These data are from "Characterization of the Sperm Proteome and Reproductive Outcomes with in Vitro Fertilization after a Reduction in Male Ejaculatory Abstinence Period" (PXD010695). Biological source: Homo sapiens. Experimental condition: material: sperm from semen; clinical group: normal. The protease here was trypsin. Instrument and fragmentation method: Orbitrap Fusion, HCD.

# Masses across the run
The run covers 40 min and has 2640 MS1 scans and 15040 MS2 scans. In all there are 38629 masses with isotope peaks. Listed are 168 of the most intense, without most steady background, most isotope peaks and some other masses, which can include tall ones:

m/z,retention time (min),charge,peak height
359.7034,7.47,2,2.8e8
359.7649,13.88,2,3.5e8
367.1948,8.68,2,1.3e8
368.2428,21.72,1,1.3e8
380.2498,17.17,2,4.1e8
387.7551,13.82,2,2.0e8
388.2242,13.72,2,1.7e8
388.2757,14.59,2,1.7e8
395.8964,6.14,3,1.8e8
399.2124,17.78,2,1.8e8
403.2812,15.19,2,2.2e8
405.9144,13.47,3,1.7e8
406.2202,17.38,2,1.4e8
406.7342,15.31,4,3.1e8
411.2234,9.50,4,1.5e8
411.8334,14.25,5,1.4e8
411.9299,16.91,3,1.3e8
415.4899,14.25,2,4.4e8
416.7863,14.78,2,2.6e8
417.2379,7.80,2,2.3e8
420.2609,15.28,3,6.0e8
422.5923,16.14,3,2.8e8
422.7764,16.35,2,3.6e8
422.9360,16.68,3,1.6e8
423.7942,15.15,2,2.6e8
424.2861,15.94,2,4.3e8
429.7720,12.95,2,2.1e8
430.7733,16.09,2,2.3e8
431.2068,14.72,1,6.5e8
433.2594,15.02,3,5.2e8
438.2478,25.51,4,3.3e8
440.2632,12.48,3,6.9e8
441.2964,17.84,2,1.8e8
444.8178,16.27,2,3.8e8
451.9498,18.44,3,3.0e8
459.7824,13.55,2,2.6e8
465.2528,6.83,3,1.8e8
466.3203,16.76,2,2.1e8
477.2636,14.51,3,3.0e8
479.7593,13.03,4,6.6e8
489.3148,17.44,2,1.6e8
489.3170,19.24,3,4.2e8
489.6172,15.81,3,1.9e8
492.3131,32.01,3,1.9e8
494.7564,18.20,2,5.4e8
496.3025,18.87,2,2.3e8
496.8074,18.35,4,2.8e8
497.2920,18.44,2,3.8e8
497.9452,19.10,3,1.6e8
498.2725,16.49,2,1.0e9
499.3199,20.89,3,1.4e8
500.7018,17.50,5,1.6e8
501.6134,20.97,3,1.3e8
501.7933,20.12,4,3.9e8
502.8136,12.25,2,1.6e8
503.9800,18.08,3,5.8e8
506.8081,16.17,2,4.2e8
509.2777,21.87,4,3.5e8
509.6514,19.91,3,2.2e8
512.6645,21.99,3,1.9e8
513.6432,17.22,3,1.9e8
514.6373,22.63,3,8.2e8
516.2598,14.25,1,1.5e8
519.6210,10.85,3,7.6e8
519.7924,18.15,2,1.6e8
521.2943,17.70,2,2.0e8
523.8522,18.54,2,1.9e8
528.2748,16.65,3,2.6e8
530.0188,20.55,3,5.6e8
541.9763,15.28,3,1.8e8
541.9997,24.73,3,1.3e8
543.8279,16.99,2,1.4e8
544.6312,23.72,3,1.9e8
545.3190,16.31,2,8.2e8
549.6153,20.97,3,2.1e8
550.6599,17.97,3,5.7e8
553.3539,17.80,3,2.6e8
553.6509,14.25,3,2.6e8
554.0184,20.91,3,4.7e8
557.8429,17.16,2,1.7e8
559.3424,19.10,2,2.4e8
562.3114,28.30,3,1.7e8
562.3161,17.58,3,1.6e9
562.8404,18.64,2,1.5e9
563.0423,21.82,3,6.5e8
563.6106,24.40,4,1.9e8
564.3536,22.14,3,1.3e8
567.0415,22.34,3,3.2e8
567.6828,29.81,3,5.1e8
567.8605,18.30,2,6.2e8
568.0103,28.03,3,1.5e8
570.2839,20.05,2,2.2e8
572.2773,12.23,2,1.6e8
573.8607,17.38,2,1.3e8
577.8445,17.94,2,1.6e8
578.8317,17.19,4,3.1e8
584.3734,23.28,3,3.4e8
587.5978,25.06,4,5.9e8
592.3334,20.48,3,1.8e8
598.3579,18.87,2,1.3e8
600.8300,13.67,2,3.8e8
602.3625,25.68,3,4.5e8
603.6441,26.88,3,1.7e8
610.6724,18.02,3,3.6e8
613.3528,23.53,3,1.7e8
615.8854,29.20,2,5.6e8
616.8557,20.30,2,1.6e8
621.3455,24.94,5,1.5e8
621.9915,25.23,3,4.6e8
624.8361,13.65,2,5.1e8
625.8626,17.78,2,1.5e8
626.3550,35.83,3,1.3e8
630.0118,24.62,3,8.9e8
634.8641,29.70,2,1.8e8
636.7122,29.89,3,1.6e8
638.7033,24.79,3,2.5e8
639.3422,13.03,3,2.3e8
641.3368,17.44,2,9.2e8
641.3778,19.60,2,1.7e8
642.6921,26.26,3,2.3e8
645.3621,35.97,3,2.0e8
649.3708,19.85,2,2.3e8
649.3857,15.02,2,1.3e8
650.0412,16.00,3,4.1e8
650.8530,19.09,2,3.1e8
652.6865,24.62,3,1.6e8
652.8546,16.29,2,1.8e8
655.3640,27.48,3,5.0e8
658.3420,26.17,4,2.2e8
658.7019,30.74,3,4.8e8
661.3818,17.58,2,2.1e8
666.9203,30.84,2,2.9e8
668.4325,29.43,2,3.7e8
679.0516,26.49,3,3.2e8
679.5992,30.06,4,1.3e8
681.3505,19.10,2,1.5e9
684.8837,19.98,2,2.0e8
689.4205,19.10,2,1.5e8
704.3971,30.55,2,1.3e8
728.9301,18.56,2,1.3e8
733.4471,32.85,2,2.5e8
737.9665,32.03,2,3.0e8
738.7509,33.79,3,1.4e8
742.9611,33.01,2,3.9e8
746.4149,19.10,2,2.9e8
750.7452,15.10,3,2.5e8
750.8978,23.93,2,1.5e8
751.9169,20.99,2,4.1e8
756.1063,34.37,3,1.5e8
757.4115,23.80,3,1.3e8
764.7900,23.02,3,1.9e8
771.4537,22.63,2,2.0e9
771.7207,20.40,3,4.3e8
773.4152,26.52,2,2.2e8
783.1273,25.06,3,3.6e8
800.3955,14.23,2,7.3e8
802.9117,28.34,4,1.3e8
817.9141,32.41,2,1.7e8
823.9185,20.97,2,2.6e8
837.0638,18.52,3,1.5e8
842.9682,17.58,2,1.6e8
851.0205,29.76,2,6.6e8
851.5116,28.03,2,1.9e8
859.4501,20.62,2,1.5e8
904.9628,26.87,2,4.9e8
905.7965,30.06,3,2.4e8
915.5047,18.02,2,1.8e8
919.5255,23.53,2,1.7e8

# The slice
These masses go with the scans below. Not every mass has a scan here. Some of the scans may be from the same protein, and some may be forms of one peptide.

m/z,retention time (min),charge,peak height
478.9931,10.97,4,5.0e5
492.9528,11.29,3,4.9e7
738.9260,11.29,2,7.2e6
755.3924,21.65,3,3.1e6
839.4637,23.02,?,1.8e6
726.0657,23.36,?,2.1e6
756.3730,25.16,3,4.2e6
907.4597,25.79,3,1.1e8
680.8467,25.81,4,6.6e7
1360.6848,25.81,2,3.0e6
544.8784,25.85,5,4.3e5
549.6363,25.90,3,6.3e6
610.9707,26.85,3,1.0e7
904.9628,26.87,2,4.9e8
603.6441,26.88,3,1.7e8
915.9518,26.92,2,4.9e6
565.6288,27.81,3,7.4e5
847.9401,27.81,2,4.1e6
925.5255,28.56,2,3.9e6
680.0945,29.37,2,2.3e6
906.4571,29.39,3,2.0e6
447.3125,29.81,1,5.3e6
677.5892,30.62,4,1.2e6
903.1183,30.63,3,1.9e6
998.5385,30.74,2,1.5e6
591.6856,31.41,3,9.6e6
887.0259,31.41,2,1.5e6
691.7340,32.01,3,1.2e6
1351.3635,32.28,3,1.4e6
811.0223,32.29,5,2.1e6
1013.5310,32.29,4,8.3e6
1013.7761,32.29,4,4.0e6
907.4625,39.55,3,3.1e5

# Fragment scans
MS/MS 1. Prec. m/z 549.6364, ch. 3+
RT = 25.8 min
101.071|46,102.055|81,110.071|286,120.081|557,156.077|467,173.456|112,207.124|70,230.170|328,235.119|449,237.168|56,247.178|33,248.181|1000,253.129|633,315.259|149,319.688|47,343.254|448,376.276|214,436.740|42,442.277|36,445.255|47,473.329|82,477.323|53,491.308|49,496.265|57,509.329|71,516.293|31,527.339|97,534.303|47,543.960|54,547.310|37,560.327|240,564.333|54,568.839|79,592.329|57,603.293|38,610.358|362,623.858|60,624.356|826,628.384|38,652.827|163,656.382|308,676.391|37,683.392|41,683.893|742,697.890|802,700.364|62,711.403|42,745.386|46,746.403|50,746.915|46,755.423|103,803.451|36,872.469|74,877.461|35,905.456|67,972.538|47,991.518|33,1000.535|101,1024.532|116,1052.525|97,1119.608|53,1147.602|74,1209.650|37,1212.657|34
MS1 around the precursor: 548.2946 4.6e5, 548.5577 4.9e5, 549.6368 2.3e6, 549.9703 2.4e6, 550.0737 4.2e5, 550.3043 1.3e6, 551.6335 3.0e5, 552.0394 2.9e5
Possible peptides: unknown

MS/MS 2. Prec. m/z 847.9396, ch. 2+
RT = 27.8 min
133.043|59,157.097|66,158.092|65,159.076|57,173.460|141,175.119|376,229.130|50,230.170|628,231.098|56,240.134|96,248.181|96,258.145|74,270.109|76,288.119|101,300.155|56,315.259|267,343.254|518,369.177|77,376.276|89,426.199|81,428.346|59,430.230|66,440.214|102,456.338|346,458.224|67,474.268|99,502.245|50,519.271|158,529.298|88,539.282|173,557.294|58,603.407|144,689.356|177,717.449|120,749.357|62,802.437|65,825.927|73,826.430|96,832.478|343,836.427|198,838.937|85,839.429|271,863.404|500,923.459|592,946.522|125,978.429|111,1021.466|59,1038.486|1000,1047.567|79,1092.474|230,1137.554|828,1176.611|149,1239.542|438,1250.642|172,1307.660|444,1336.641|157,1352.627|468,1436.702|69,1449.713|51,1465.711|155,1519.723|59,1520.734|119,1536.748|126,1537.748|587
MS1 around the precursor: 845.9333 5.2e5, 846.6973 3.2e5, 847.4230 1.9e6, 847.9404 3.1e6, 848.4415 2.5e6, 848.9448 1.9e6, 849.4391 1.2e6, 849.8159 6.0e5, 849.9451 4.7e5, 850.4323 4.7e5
Possible peptides:
1. [TMT6plex]-LLFNDNTEC[Carbamidomethyl]LAR 0.99
Protein: Lactotransferrin (LTF, P02788)
Matched peaks: 175.119 y1; 519.271 y4; 749.357 y6; 863.404 y7; 978.429 y8; 1092.474 y9; 1239.542 y10; 1352.627 y11; 343.254 b1; 456.338 b2; 603.407 b3; 717.449 b4; 832.478 b5; 946.522 b6; 1047.567 b7; 1176.611 b8; 1336.641 b9; 1449.713 b10; 158.092 y1-NH3; 229.130 y2-NH3; 502.245 y4-NH3; 315.259 a1; 428.346 a2; 838.937 parent-H2O++; 839.429 parent-NH3++; 231.098 internal TE; 133.043 imm. C(cam); 230.170 cleaved tag

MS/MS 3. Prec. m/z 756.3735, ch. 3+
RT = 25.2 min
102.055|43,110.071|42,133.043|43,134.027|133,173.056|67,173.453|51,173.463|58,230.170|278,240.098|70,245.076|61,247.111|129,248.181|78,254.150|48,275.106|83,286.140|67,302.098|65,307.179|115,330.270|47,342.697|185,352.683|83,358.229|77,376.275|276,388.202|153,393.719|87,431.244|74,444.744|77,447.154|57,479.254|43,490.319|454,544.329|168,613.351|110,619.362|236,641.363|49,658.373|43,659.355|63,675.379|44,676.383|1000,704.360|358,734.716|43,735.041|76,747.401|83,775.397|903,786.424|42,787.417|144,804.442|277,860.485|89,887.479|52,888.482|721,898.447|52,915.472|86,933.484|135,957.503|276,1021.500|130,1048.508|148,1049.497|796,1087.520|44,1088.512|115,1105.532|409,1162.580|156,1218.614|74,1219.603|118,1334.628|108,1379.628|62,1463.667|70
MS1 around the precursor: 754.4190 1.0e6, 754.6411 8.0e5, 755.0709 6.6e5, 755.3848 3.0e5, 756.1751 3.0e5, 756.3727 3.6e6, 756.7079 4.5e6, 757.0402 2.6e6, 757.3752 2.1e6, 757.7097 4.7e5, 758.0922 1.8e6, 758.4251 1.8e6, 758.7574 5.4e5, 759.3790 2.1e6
Possible peptides: unidentified

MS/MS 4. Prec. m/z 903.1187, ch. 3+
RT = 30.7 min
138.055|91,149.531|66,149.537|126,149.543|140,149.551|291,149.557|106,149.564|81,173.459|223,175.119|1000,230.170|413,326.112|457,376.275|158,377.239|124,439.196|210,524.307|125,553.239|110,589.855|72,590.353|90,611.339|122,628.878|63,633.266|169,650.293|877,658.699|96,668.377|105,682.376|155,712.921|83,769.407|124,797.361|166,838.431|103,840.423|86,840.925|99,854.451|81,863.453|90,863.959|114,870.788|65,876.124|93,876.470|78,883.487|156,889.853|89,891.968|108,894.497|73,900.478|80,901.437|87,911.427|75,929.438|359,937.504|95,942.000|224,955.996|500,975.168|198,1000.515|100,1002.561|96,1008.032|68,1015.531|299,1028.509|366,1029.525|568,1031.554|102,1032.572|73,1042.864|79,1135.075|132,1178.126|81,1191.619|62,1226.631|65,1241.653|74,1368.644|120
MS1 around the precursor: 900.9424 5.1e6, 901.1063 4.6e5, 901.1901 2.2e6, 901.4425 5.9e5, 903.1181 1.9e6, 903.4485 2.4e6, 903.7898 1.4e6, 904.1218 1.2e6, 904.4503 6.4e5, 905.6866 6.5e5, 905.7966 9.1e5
Possible peptides:
1. [TMT6plex]-FFSASC[Carbamidomethyl]VPGADK[TMT6plex]GQFPNLC[Trioxidation]R 0.90
Protein: Lactotransferrin (LTF, P02788)
Matched peaks: 175.119 y1; 326.112 y2; 439.196 y3; 553.239 y4; 650.293 y5; 797.361 y6; 840.423 y13++; 377.239 b1; 524.307 b2; 611.339 b3; 682.376 b4; 769.407 b5; 929.438 b6; 1028.509 b7; 1368.644 b11; 863.453 b12++; 891.968 b13++; 955.996 b14++; 1029.525 b15++; 1135.075 b17++; 1191.619 b18++; 633.266 y5-NH3; 911.427 b6-H2O; 854.451 b12-H2O++; 1000.515 a7; 230.170 cleaved tag; 840.925 y13++ isotope; 863.959 b12++ isotope

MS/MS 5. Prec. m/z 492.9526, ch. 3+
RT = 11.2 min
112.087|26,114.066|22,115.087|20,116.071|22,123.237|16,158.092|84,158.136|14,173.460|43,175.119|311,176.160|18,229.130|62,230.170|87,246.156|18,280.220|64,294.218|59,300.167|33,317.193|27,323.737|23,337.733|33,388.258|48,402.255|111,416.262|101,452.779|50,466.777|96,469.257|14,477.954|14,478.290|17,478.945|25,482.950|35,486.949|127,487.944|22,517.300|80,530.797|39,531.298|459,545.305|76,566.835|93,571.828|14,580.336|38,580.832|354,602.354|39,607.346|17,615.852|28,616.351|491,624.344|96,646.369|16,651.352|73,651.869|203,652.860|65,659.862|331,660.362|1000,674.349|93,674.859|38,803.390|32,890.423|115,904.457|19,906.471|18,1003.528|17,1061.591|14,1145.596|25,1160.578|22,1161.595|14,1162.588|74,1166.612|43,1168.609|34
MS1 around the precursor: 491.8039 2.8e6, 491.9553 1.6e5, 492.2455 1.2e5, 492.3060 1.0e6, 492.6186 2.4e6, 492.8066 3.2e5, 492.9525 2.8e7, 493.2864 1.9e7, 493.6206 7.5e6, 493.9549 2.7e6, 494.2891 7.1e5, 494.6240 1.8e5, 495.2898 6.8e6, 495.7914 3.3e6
Possible peptides:
1. [TMT6plex]-K[TMT6plex]SEEEVAAR 0.99
Protein: Lactotransferrin (LTF, P02788)
Matched peaks: 175.119 y1; 246.156 y2; 317.193 y3; 416.262 y4; 545.305 y5; 674.349 y6; 803.390 y7; 890.423 y8; 294.218 b1++; 337.733 b2++; 402.255 b3++; 466.777 b4++; 1061.591 b5; 531.298 b5++; 580.832 b6++; 616.351 b7++; 651.869 b8++; 158.092 y1-NH3; 229.130 y2-NH3; 300.167 y3-NH3; 571.828 b6-H2O++; 607.346 b7-H2O++; 486.949 parent-H2O+++; 112.087 imm. R-NH3; 230.170 cleaved tag

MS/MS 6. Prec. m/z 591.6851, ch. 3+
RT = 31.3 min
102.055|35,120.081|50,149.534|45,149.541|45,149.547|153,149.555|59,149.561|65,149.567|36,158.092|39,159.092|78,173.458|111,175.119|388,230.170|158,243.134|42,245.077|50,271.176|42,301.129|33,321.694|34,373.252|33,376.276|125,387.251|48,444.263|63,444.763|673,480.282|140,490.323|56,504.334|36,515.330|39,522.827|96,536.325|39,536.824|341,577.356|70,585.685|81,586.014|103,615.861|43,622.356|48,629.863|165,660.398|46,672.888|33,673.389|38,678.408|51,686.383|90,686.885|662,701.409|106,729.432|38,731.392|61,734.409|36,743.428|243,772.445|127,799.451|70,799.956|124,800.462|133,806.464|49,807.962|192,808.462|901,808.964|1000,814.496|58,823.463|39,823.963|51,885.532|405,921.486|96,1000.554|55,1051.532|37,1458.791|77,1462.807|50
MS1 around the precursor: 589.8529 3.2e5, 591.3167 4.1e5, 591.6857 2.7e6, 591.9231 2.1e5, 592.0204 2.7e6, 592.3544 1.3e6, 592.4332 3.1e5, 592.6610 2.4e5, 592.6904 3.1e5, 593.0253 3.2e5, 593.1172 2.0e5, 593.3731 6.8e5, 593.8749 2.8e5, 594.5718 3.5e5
Possible peptides:
1. [TMT6plex]-GK[TMT6plex]EDAIWNLLR 0.99
Protein: Lactotransferrin (LTF, P02788)
Matched peaks: 175.119 y1; 515.330 y4; 701.409 y5; 814.496 y6; 885.532 y7; 1000.554 y8; 387.251 b3++; 444.763 b4++; 480.282 b5++; 536.824 b6++; 629.863 b7++; 686.885 b8++; 743.428 b9++; 158.092 y1-NH3; 271.176 y2-NH3; 585.685 parent-H2O+++; 586.014 parent-NH3+++; 245.077 internal ED; 301.129 internal WN; 102.055 imm. E; 159.092 imm. W; 230.170 cleaved tag

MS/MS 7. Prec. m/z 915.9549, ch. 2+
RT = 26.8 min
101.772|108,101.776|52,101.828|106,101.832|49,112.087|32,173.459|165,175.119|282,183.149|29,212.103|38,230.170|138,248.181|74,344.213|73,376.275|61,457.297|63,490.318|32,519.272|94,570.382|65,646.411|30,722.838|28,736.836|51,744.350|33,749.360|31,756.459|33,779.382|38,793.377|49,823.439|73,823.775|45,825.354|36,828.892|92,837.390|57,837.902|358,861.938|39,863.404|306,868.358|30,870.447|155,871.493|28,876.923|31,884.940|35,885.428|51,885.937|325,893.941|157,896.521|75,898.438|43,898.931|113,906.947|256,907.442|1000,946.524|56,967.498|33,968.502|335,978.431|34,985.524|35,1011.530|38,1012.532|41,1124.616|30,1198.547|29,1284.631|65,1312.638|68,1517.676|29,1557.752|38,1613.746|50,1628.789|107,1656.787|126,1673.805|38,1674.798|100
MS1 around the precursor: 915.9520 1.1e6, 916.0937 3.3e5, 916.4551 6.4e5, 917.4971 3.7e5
Compared with scan 2, the neutral mass is about 136.03 Da heavier. Recurring here: scan 2's y1, y4, y6 and y7. Moved by the same mass: scan 2's b5 to 968.502 (b6 here), b8 to 1312.638 (b9 here).
Possible peptides:
1. [TMT6plex]-NLLFNDNTEC[Carbamidomethyl]LAR, carrying a sodium ion in place of a proton (+21.982 Da) at an undetermined site 0.90
Protein: Lactotransferrin (LTF, P02788)
Matched peaks: 175.119 y1; 519.272 y4; 749.360 y6; 863.404 y7; 744.350 y12++; 344.213 b1; 457.297 b2; 570.382 b3; 968.502 b6; 1312.638 b9; 1656.787 b12; 1628.789 a12; 906.947 parent-H2O++; 907.442 parent-NH3++; 112.087 imm. R-NH3; 230.170 cleaved tag

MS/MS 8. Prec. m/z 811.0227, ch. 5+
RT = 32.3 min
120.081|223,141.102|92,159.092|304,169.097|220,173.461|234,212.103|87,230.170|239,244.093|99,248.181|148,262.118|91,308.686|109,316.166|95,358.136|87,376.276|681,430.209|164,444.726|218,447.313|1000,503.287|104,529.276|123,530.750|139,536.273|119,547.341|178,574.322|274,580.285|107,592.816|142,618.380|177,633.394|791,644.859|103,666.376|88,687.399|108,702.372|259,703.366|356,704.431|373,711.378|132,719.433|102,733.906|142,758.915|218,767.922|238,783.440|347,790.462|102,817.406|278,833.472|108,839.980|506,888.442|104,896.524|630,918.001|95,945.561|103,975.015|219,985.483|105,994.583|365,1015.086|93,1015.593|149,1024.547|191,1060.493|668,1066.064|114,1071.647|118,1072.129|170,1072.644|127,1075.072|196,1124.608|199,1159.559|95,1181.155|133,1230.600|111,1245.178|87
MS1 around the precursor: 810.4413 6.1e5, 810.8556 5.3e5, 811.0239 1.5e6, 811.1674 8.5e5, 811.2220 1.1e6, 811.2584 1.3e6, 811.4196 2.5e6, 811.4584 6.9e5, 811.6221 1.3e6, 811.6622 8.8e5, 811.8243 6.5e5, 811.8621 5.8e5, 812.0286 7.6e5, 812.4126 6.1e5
Possible peptides:
1. [TMT6plex]-C[Carbamidomethyl]LAENAGDVAFVK[TMT6plex]DVTVLQNTDGNNNEAWAK[TMT6plex] 0.99
Protein: Lactotransferrin (LTF, P02788)
Matched peaks: 376.276 y1; 447.313 y2; 633.394 y3; 704.431 y4; 833.472 y5; 503.287 b2; 574.322 b3; 703.366 b4; 817.406 b5; 888.442 b6; 1060.493 b8; 1159.559 b9; 1230.600 b10; 975.015 b14++; 1024.547 b15++; 1075.072 b16++; 1124.608 b17++; 1181.155 b18++; 1245.178 b19++; 308.686 y3-NH3++; 687.399 y4-NH3; 1066.064 b16-H2O++; 244.093 internal EN; 358.136 internal NNE; 719.433 internal FVK[TMT6plex]D; 120.081 imm. F; 159.092 imm. W; 230.170 cleaved tag

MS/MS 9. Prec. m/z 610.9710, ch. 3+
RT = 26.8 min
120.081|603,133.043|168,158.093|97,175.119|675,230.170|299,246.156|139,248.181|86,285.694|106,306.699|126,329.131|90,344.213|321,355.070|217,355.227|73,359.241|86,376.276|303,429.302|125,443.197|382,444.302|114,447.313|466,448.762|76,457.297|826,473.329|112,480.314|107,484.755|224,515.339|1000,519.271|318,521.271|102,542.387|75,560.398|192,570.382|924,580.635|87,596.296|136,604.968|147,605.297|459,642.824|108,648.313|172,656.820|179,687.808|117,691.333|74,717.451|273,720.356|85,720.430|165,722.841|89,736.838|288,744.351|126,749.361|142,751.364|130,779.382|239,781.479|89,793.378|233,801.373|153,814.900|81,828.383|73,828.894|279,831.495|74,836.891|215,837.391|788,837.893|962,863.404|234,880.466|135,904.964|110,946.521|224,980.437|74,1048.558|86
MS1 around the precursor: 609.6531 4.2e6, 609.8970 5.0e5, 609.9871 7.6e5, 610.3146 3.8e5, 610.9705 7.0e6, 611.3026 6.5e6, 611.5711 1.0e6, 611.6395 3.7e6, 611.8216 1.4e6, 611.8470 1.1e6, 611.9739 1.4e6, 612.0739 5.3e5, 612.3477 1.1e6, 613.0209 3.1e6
Same neutral mass as scan 7, in a different charge state and at about the same time. Recurring here: scan 7's b1, b2, b3, y1, y4, y6, y7 and y12++.
Possible peptides:
1. [TMT6plex]-NLLFNDNTEC[Carbamidomethyl]LAR and a sodium ion in place of a proton (+21.982 Da), position not fixed by the fragments 0.90
Protein: Lactotransferrin (LTF, P02788)
Matched peaks: 175.119 y1; 246.156 y2; 359.241 y3; 519.271 y4; 648.313 y5; 749.361 y6; 863.404 y7; 687.808 y11++; 744.351 y12++; 344.213 b1; 457.297 b2; 570.382 b3; 717.451 b4; 831.495 b5; 158.093 y1-NH3; 429.302 a2; 542.387 a3; 604.968 parent-H2O+++; 605.297 parent-NH3+++; 120.081 imm. F; 133.043 imm. C(cam); 230.170 cleaved tag

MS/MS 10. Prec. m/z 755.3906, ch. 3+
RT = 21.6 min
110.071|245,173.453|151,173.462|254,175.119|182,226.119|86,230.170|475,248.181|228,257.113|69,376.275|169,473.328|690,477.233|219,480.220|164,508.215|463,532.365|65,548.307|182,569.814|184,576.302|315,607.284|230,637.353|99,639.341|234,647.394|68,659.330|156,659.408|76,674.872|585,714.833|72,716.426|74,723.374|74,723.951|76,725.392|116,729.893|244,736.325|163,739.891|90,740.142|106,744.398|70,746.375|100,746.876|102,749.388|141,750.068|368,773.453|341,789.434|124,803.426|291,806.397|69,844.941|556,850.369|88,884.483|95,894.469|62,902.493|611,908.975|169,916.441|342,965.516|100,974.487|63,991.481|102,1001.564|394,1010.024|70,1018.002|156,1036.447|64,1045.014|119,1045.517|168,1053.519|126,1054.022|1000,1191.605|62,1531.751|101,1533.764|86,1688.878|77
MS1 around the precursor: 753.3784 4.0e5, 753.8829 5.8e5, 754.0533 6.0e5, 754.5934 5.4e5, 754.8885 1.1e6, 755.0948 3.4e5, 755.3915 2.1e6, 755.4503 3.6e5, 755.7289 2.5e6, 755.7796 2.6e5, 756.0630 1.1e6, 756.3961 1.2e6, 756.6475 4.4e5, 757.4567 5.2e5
Possible peptides:
1. [TMT6plex]-SC[Carbamidomethyl]VPGADK[TMT6plex]GQFPNLC[Carbamidomethyl]R 0.90
Protein: Lactotransferrin (LTF, P02788)
Matched peaks: 175.119 y1; 659.330 y5; 806.397 y6; 991.481 y8; 674.872 y9++; 1688.878 y13; 844.941 y13++; 894.469 y14++; 974.487 y15++; 477.233 b2; 576.302 b3; 916.441 b7; 637.353 b8++; 729.893 b10++; 803.426 b11++; 908.975 b13++; 965.516 b14++; 723.374 y10-H2O++; 548.307 a3; 749.388 parent-H2O+++; 226.119 internal PGA; 230.170 cleaved tag

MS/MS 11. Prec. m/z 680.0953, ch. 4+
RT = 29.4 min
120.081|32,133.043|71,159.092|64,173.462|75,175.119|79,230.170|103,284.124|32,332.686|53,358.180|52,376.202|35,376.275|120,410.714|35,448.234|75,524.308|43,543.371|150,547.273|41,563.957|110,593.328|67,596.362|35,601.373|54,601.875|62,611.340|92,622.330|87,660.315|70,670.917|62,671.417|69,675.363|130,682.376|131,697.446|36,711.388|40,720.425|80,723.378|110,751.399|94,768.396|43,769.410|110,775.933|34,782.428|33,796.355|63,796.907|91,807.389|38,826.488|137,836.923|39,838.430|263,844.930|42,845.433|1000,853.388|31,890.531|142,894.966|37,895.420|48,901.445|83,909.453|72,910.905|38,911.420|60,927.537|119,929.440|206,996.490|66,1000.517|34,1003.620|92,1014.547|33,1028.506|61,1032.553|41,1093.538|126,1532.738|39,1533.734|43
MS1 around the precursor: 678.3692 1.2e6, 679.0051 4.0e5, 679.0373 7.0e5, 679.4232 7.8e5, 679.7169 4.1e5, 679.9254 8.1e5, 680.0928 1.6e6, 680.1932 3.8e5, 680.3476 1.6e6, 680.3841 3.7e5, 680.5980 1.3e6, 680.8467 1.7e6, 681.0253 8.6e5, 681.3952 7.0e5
Relative to scan 4, this peptide measures about 10.02 Da heavier. Shared peaks include that scan's b2, b3, b4, b5, b6, b7 and y1. Moved by the same mass, divided by the ion's charge: scan 4's y5 to 660.315, y6 to 807.389, y13++ to 845.433.
Possible peptides:
1. [TMT6plex]-FFSASC[Carbamidomethyl]VPGADK[TMT6plex]GQFPN[Deamidated]LC[Carbamidomethyl]R 0.98
Protein: Lactotransferrin (LTF, P02788)
Matched peaks: 175.119 y1; 448.234 y3; 660.315 y5; 807.389 y6; 675.363 y9++; 768.396 y11++; 796.907 y12++; 845.433 y13++; 563.957 y13+++; 894.966 y14++; 524.308 b2; 611.340 b3; 682.376 b4; 769.410 b5; 929.440 b6; 1028.506 b7; 836.923 y13-NH3++; 593.328 b3-H2O; 751.399 b5-H2O; 911.420 b6-H2O; 901.445 a6; 1000.517 a7; 120.081 imm. F; 133.043 imm. C(cam); 230.170 cleaved tag

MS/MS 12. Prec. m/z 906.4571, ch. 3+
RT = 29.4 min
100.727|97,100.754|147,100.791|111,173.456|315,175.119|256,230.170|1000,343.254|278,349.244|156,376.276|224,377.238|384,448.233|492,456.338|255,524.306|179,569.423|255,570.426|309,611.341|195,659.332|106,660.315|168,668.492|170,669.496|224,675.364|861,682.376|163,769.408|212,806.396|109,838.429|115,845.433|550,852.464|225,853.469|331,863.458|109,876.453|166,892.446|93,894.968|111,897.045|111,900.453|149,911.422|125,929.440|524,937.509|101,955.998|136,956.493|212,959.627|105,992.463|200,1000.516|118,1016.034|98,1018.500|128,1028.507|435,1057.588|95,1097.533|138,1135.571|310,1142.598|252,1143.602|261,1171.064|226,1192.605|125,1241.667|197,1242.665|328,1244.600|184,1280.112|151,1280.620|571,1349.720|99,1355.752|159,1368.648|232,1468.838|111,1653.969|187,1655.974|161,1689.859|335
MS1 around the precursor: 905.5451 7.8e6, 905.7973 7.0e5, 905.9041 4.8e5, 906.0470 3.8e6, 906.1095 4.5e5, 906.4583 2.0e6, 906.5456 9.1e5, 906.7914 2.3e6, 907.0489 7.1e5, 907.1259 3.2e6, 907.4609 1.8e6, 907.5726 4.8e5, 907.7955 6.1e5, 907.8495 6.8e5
The same neutral mass as scan 11, in a different charge state and at about the same time. The peaks in common include that scan's b6, b7, y1, y3, y5, y9++, y13++ and y14++.
Possible peptides:
1. [TMT6plex]-FFSASC[Carbamidomethyl]VPGADK[TMT6plex]GQFPN[Deamidated]LC[Carbamidomethyl]R 0.90
2. [TMT6plex]-FFSASC[Carbamidomethyl]VPGADK[TMT6plex]GQ[Deamidated]FPNLC[Carbamidomethyl]R 0.05
The fragments leave the site open.
Protein: Lactotransferrin (LTF, P02788)
Matched peaks, assuming the first: 175.119 y1; 448.233 y3; 660.315 y5; 992.463 y8; 1349.720 y9; 675.364 y9++; 1689.859 y13; 845.433 y13++; 894.968 y14++; 1018.500 y16++; 1097.533 y18++; 1171.064 y19++; 377.238 b1; 524.306 b2; 611.341 b3; 682.376 b4; 769.408 b5; 929.440 b6; 1028.507 b7; 1368.648 b11; 863.458 b12++; 955.998 b14++; 1135.571 b17++; 911.422 b6-H2O; 349.244 a1; 1000.516 a7; 900.453 parent-H2O+++; 230.170 cleaved tag; 956.493 b14++ isotope

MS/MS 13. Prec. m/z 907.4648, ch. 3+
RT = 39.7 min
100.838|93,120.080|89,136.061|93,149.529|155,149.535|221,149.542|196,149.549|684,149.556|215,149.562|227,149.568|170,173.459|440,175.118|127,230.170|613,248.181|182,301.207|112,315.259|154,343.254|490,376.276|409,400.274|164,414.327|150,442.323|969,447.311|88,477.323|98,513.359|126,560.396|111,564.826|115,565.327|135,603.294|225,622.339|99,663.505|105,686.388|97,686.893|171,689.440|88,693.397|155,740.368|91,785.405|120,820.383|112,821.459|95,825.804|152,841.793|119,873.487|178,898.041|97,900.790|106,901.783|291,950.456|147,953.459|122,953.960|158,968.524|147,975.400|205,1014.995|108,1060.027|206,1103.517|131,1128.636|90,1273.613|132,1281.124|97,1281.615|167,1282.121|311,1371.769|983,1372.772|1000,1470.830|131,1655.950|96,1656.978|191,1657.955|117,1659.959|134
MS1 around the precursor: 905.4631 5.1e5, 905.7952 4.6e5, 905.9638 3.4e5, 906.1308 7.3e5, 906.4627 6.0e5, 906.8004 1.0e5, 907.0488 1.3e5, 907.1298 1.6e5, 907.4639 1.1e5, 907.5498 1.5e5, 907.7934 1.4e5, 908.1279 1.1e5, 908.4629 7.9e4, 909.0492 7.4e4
Possible peptides:
1. [TMT6plex]-NGSDC[Carbamidomethyl]PDK[TMT6plex]FC[Carbamidomethyl]LFQSETK[TMT6plex] 0.90
Protein: Lactotransferrin (LTF, P02788)
Matched peaks: 376.276 y1; 477.323 y2; 693.397 y4; 821.459 y5; 968.524 y6; 873.487 y10++; 603.294 b4; 975.400 b7; 740.368 b9++; 820.383 b10++; 950.456 b12++; 901.783 parent-NH3+++; 120.080 imm. F; 230.170 cleaved tag

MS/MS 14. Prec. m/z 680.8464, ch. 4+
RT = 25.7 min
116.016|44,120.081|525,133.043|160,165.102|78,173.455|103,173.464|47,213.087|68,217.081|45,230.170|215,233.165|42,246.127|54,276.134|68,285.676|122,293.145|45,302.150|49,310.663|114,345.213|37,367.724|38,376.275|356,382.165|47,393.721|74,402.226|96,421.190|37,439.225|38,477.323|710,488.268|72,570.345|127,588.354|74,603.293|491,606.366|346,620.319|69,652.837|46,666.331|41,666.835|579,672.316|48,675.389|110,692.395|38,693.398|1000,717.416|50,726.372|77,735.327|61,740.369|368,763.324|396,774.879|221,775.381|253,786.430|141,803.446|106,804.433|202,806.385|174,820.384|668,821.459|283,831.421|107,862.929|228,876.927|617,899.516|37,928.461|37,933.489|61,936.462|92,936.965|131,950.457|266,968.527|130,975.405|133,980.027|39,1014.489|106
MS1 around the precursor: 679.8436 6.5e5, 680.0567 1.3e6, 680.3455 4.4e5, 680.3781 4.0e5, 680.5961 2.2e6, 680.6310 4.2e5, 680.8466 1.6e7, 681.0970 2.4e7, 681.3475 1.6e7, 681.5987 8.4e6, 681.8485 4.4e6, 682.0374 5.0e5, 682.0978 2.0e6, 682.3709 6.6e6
Same neutral mass as scan 13, in a different charge state, but 14 min earlier. Recurring here: scan 13's b9++, b10++, b12++, y1, y2, y4, y5 and y6.
Possible peptides:
1. [TMT6plex]-NGSDC[Carbamidomethyl]PDK[TMT6plex]FC[Carbamidomethyl]LFQSETK[TMT6plex] 0.99
Protein: Lactotransferrin (LTF, P02788)
Matched peaks: 376.275 y1; 477.323 y2; 606.366 y3; 693.398 y4; 821.459 y5; 968.527 y6; 488.268 b3; 603.293 b4; 763.324 b5; 975.405 b7; 666.835 b8++; 740.369 b9++; 820.384 b10++; 876.927 b11++; 950.457 b12++; 1014.489 b13++; 588.354 y3-H2O; 675.389 y4-H2O; 803.446 y5-H2O; 804.433 y5-NH3; 402.226 y5-H2O++; 735.327 a5; 213.087 internal PD; 217.081 internal SE; 276.134 internal FQ; 421.190 internal FC[Carbamidomethyl]L; 570.345 internal PDK[TMT6plex]; 717.416 internal PDK[TMT6plex]F; 120.081 imm. F; 133.043 imm. C(cam); 230.170 cleaved tag

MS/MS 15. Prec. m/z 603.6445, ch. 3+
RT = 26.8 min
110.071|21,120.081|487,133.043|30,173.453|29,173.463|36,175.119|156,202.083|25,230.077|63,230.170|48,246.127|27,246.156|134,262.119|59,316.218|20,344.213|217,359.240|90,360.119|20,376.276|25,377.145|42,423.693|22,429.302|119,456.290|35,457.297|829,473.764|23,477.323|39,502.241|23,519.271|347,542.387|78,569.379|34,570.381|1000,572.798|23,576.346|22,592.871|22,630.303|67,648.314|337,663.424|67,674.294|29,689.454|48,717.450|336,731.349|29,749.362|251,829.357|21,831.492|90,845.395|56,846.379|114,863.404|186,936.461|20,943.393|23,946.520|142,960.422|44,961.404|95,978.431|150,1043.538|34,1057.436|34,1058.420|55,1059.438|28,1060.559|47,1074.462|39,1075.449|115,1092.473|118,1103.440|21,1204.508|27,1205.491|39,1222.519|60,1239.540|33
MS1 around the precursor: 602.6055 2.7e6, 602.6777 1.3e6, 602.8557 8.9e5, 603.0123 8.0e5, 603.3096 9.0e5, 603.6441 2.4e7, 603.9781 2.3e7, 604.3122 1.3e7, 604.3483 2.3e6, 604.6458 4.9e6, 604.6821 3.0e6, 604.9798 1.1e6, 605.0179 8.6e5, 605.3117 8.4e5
Relative to scan 9, this peptide measures about 21.98 Da lighter. Recurring here: that scan's b5, y1, y2, y3, y4, y5, y6 and y7.
Possible peptides:
1. [TMT6plex]-NLLFNDNTEC[Carbamidomethyl]LAR 0.99
Protein: Lactotransferrin (LTF, P02788)
Matched peaks: 175.119 y1; 246.156 y2; 359.240 y3; 519.271 y4; 648.314 y5; 749.362 y6; 863.404 y7; 978.431 y8; 1092.473 y9; 1239.540 y10; 344.213 b1; 457.297 b2; 570.381 b3; 717.450 b4; 831.492 b5; 946.520 b6; 1060.559 b7; 502.241 y4-NH3; 630.303 y5-H2O; 731.349 y6-H2O; 845.395 y7-H2O; 846.379 y7-NH3; 423.693 y7-NH3++; 960.422 y8-H2O; 961.404 y8-NH3; 1074.462 y9-H2O; 1075.449 y9-NH3; 1222.519 y10-NH3; 1043.538 b7-NH3; 316.218 a1; 429.302 a2; 542.387 a3; 689.454 a4; 202.083 internal ND-CO; 230.077 internal ND; 262.119 internal FN; 377.145 internal FND; 120.081 imm. F; 133.043 imm. C(cam); 230.170 cleaved tag

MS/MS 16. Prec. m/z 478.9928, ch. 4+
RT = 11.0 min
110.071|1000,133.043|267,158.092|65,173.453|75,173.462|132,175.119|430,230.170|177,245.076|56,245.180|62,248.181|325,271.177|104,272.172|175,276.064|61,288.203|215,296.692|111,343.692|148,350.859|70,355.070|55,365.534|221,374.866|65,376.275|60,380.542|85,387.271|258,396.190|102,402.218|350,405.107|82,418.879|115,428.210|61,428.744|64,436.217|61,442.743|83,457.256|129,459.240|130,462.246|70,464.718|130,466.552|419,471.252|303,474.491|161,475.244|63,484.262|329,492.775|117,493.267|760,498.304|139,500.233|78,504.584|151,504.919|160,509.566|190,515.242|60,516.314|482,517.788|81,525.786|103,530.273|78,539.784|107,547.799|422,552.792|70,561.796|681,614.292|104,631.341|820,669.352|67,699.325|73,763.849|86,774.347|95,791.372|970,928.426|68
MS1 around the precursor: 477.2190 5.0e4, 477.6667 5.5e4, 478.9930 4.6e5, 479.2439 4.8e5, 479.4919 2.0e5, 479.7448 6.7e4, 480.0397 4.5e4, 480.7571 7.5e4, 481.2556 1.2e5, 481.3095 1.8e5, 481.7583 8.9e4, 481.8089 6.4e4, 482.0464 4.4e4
Possible peptides:
1. [TMT6plex]-GDGARPTTHC[Carbamidomethyl]DEVLR 0.99
Protein: TELO2-interacting protein 2 (TTI2, Q6NXR4)
Matched peaks: 175.119 y1; 288.203 y2; 387.271 y3; 516.314 y4; 631.341 y5; 791.372 y6; 396.190 y6++; 928.426 y7; 464.718 y7++; 515.242 y8++; 614.292 y10++; 504.584 y13+++; 402.218 b2; 459.240 b3; 530.273 b4; 343.692 b5++; 442.743 b7++; 493.267 b8++; 561.796 b9++; 374.866 b9+++; 428.210 b10+++; 699.325 b11++; 466.552 b11+++; 763.849 b12++; 509.566 b12+++; 158.092 y1-NH3; 271.177 y2-NH3; 498.304 y4-H2O; 774.347 y6-NH3; 669.352 b5-NH3; 484.262 b8-H2O++; 552.792 b9-H2O++; 474.491 parent-H2O++++; 245.076 internal DE; 276.064 internal C[Carbamidomethyl]D; 405.107 internal C[Carbamidomethyl]DE; 110.071 imm. H; 133.043 imm. C(cam); 230.170 cleaved tag; 504.919 y13+++ isotope

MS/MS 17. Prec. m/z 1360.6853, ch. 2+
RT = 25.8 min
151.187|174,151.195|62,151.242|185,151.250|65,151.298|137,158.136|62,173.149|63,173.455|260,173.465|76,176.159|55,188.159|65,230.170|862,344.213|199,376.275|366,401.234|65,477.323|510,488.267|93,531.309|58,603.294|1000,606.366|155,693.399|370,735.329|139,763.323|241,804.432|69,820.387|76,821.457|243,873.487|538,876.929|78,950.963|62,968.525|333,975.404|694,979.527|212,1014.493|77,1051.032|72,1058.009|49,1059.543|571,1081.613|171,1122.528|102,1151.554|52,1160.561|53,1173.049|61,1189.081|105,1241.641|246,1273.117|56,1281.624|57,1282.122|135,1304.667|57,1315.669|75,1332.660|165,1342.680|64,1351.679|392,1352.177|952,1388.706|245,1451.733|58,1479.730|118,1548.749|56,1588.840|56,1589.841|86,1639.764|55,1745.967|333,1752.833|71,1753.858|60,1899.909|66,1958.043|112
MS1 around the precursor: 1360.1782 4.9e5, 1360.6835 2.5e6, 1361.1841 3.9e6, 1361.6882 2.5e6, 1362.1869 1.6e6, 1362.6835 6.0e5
Same neutral mass as scan 14, in a different charge state and at about the same time. The peaks in common include scan 14's b11++, b13++, y1, y2, y3, y4, y5 and y6.
Possible peptides:
1. [TMT6plex]-NGSDC[Carbamidomethyl]PDK[TMT6plex]FC[Carbamidomethyl]LFQSETK[TMT6plex] 0.99
Protein: Lactotransferrin (LTF, P02788)
Matched peaks: 376.275 y1; 477.323 y2; 606.366 y3; 693.399 y4; 821.457 y5; 968.525 y6; 1081.613 y7; 1241.641 y8; 1388.706 y9; 1745.967 y10; 873.487 y10++; 1958.043 y12; 979.527 y12++; 1059.543 y13++; 1189.081 y16++; 344.213 b1; 401.234 b2; 488.267 b3; 603.294 b4; 763.323 b5; 975.404 b7; 1332.660 b8; 1479.730 b9; 1639.764 b10; 820.387 b10++; 1752.833 b11; 876.929 b11++; 1899.909 b12; 1014.493 b13++; 1058.009 b14++; 1122.528 b15++; 1173.049 b16++; 804.432 y5-NH3; 1051.032 y13-NH3++; 735.329 a5; 1304.667 a8; 1451.733 a9; 1351.679 parent-H2O++; 1352.177 parent-NH3++; 230.170 cleaved tag

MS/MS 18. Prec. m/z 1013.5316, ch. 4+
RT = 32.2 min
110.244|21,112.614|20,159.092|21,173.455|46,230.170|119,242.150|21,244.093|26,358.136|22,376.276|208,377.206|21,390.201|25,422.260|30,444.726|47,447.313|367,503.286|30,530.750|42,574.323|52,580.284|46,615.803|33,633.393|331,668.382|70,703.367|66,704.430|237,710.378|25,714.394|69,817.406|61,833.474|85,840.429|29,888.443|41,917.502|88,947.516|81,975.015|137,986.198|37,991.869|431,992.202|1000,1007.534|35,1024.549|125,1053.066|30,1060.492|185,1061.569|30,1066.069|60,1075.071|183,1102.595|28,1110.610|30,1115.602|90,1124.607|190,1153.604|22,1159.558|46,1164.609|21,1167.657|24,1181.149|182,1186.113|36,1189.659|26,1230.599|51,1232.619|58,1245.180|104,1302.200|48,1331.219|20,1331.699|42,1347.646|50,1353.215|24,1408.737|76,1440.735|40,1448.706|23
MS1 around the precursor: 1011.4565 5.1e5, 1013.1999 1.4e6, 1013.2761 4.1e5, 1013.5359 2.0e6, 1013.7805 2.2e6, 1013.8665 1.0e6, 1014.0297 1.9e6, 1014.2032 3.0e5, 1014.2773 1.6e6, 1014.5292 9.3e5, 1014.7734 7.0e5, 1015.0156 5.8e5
The same neutral mass as scan 8, in a different charge state and at about the same time. Recurring here: that scan's b17++, b18++, b19++, y1, y2, y3, y4 and y5.
Possible peptides:
1. [TMT6plex]-C[Carbamidomethyl]LAENAGDVAFVK[TMT6plex]DVTVLQNTDGNNNEAWAK[TMT6plex] 0.90
Protein: Lactotransferrin (LTF, P02788)
Matched peaks: 376.276 y1; 447.313 y2; 633.393 y3; 704.430 y4; 833.474 y5; 947.516 y6; 1232.619 y9; 1347.646 y10; 1448.706 y11; 390.201 b1; 503.286 b2; 574.323 b3; 703.367 b4; 817.406 b5; 888.443 b6; 1060.492 b8; 1159.558 b9; 1230.599 b10; 917.502 b13++; 975.015 b14++; 1024.549 b15++; 1075.071 b16++; 1124.607 b17++; 1181.149 b18++; 1245.180 b19++; 1302.200 b20++; 1066.069 b16-H2O++; 1115.602 b17-H2O++; 242.150 internal LQ; 244.093 internal EN; 358.136 internal NNE; 159.092 imm. W; 230.170 cleaved tag

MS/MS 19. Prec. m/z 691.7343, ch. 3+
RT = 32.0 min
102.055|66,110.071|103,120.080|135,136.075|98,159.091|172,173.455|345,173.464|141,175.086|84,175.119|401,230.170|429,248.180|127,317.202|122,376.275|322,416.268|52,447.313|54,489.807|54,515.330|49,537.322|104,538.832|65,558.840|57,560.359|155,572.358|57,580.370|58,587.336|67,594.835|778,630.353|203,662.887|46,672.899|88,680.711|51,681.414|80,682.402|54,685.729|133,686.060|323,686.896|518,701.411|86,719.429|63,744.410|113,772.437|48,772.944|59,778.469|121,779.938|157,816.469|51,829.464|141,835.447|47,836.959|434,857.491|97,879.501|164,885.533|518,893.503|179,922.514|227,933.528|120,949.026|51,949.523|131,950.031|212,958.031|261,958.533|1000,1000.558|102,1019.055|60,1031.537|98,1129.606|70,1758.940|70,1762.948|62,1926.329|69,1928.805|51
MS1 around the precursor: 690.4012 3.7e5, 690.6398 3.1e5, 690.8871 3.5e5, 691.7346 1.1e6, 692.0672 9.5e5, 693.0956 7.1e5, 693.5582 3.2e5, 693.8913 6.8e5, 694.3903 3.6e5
Compared with scan 6, this peptide measures about 300.15 Da heavier. The peaks in common include scan 6's y1, y4, y5, y7 and y8. Moved by the same mass, divided by the ion's charge: scan 6's b3++ to 537.322 (b6++ here), b4++ to 594.835 (b7++ here), b5++ to 630.353 (b8++ here), b6++ to 686.896 (b9++ here), b7++ to 779.938 (b10++ here).
Possible peptides:
1. [TMT6plex]-SVNGK[TMT6plex]EDAIWNLLR 0.99
Protein: Lactotransferrin (LTF, P02788)
Matched peaks: 175.119 y1; 515.330 y4; 701.411 y5; 885.533 y7; 1000.558 y8; 1129.606 y9; 772.437 y11++; 829.464 y12++; 317.202 b1; 416.268 b2; 587.336 b4; 537.322 b6++; 594.835 b7++; 630.353 b8++; 686.896 b9++; 779.938 b10++; 836.959 b11++; 893.503 b12++; 950.031 b13++; 685.729 parent-H2O+++; 686.060 parent-NH3+++; 102.055 imm. E; 159.091 imm. W; 230.170 cleaved tag; 772.944 y11++ isotope

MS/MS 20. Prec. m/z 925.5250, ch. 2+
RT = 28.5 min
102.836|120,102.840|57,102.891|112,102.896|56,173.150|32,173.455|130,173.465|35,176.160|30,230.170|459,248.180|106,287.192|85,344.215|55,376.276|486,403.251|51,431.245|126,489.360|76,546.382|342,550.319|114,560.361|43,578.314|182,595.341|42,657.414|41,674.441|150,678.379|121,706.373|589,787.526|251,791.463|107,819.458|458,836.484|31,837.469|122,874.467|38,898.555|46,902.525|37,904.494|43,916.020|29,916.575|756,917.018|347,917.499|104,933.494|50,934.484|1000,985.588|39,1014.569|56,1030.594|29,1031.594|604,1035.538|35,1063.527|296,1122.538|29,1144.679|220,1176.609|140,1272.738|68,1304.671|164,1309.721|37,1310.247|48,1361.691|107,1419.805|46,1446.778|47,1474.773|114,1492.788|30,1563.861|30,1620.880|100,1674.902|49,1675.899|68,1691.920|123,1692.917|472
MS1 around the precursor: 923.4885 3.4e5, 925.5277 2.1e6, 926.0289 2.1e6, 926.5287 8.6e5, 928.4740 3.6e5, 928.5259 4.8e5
Possible peptides:
1. [TMT6plex]-GGSFQLN[Deamidated]ELQGLK[TMT6plex] 0.99
Protein: Lactotransferrin (LTF, P02788)
Matched peaks: 376.276 y1; 489.360 y2; 546.382 y3; 674.441 y4; 787.526 y5; 916.575 y6; 1031.594 y7; 1144.679 y8; 1272.738 y9; 1419.805 y10; 1563.861 y12; 287.192 b1; 344.215 b2; 431.245 b3; 578.314 b4; 706.373 b5; 819.458 b6; 934.484 b7; 1063.527 b8; 1176.609 b9; 1304.671 b10; 1361.691 b11; 1474.773 b12; 657.414 y4-NH3; 898.555 y6-H2O; 1014.569 y7-NH3; 403.251 a3; 550.319 a4; 678.379 a5; 791.463 a6; 1035.538 a8; 1446.778 a12; 917.018 parent-NH3++; 230.170 cleaved tag

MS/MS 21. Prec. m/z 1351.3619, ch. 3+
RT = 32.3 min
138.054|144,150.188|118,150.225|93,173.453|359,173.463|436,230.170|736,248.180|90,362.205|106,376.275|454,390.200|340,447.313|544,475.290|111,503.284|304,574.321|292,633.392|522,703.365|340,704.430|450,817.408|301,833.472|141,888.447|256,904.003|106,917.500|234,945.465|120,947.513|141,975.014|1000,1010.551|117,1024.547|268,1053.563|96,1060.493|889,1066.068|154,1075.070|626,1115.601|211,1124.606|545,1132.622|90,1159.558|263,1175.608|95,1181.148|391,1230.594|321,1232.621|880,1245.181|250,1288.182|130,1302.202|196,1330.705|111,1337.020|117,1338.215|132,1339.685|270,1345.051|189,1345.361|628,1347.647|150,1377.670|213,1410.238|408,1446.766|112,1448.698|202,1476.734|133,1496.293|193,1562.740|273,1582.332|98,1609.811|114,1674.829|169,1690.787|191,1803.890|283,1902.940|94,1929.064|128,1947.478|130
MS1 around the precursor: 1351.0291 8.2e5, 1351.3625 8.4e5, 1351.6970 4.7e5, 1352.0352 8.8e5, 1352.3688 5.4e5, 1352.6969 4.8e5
Possible peptides:
1. [TMT6plex]-C[Carbamidomethyl]LAENAGDVAFVK[TMT6plex]DVTVLQNTDGNNNEAWAK[TMT6plex] picked at isotope +1 0.99
Protein: Lactotransferrin (LTF, P02788)
Matched peaks: 376.275 y1; 447.313 y2; 633.392 y3; 704.430 y4; 833.472 y5; 947.513 y6; 1175.608 y8; 1232.621 y9; 1347.647 y10; 1448.698 y11; 1562.740 y12; 1690.787 y13; 1803.890 y14; 1902.940 y15; 1288.182 y19++; 1446.766 y22++; 1496.293 y23++; 1582.332 y25++; 390.200 b1; 503.284 b2; 574.321 b3; 703.365 b4; 817.408 b5; 888.447 b6; 945.465 b7; 1060.493 b8; 1159.558 b9; 1230.594 b10; 1377.670 b11; 1476.734 b12; 917.500 b13++; 975.014 b14++; 1024.547 b15++; 1075.070 b16++; 1124.606 b17++; 1181.148 b18++; 1245.181 b19++; 1302.202 b20++; 1410.238 b22++; 1609.811 b26++; 1066.068 b16-H2O++; 1115.601 b17-H2O++; 362.205 a1; 475.290 a2; 1345.361 parent-NH3+++; 230.170 cleaved tag

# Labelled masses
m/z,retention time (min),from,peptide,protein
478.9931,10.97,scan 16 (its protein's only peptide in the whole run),[TMT6plex]-GDGARPTTHC[Carbamidomethyl]DEVLR,TTI2 (rests on one peptide)
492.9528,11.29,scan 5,[TMT6plex]-K[TMT6plex]SEEEVAAR,LTF
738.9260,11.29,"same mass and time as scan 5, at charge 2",[TMT6plex]-K[TMT6plex]SEEEVAAR,LTF
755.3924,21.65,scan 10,[TMT6plex]-SC[Carbamidomethyl]VPGADK[TMT6plex]GQFPNLC[Carbamidomethyl]R,LTF
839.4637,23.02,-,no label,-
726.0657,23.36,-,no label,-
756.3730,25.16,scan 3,no label,-
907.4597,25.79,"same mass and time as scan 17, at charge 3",[TMT6plex]-NGSDC[Carbamidomethyl]PDK[TMT6plex]FC[Carbamidomethyl]LFQSETK[TMT6plex],LTF
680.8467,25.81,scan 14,[TMT6plex]-NGSDC[Carbamidomethyl]PDK[TMT6plex]FC[Carbamidomethyl]LFQSETK[TMT6plex],LTF
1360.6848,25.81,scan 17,[TMT6plex]-NGSDC[Carbamidomethyl]PDK[TMT6plex]FC[Carbamidomethyl]LFQSETK[TMT6plex],LTF
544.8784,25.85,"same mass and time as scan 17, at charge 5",[TMT6plex]-NGSDC[Carbamidomethyl]PDK[TMT6plex]FC[Carbamidomethyl]LFQSETK[TMT6plex],LTF
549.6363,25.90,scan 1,no label,-
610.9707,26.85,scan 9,[TMT6plex]-NLLFNDNTEC[Carbamidomethyl]LAR with a sodium ion in place of a proton (+21.982 Da); the site is not settled,LTF
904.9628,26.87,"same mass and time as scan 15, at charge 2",[TMT6plex]-NLLFNDNTEC[Carbamidomethyl]LAR,LTF
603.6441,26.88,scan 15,[TMT6plex]-NLLFNDNTEC[Carbamidomethyl]LAR,LTF
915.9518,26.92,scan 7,[TMT6plex]-NLLFNDNTEC[Carbamidomethyl]LAR with a sodium ion in place of a proton (+21.982 Da) (unlocalised),LTF
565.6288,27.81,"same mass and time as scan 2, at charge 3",[TMT6plex]-LLFNDNTEC[Carbamidomethyl]LAR,LTF
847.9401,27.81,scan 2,[TMT6plex]-LLFNDNTEC[Carbamidomethyl]LAR,LTF
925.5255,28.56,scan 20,[TMT6plex]-GGSFQLN[Deamidated]ELQGLK[TMT6plex],LTF
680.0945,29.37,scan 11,[TMT6plex]-FFSASC[Carbamidomethyl]VPGADK[TMT6plex]GQFPN[Deamidated]LC[Carbamidomethyl]R,LTF
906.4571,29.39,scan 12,[TMT6plex]-FFSASC[Carbamidomethyl]VPGADK[TMT6plex]GQFPN[Deamidated]LC[Carbamidomethyl]R (site uncertain),LTF
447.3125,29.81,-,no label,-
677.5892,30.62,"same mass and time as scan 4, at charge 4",[TMT6plex]-FFSASC[Carbamidomethyl]VPGADK[TMT6plex]GQFPNLC[Trioxidation]R,LTF
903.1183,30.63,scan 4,[TMT6plex]-FFSASC[Carbamidomethyl]VPGADK[TMT6plex]GQFPNLC[Trioxidation]R,LTF
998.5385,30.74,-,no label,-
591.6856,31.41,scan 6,[TMT6plex]-GK[TMT6plex]EDAIWNLLR,LTF
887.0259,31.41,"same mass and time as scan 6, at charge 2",[TMT6plex]-GK[TMT6plex]EDAIWNLLR,LTF
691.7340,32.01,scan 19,[TMT6plex]-SVNGK[TMT6plex]EDAIWNLLR,LTF
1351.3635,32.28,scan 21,[TMT6plex]-C[Carbamidomethyl]LAENAGDVAFVK[TMT6plex]DVTVLQNTDGNNNEAWAK[TMT6plex] picked at isotope +1,LTF
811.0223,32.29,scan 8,[TMT6plex]-C[Carbamidomethyl]LAENAGDVAFVK[TMT6plex]DVTVLQNTDGNNNEAWAK[TMT6plex],LTF
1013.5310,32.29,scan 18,[TMT6plex]-C[Carbamidomethyl]LAENAGDVAFVK[TMT6plex]DVTVLQNTDGNNNEAWAK[TMT6plex],LTF
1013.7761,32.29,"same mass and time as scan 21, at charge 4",[TMT6plex]-C[Carbamidomethyl]LAENAGDVAFVK[TMT6plex]DVTVLQNTDGNNNEAWAK[TMT6plex] picked at isotope +1,LTF
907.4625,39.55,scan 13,[TMT6plex]-NGSDC[Carbamidomethyl]PDK[TMT6plex]FC[Carbamidomethyl]LFQSETK[TMT6plex],LTF

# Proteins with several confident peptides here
- Scans 2, 4, 5, 6, 7, 8, 9, 10, 11, 12, 13, 14, 15, 17, 18, 19, 20 and 21: 10 peptides of Lactotransferrin (LTF, P02788). These scans cover residues 120-132, 171-190, 278-291, 352-360, 553-583 and 642-671 of its 710 residues.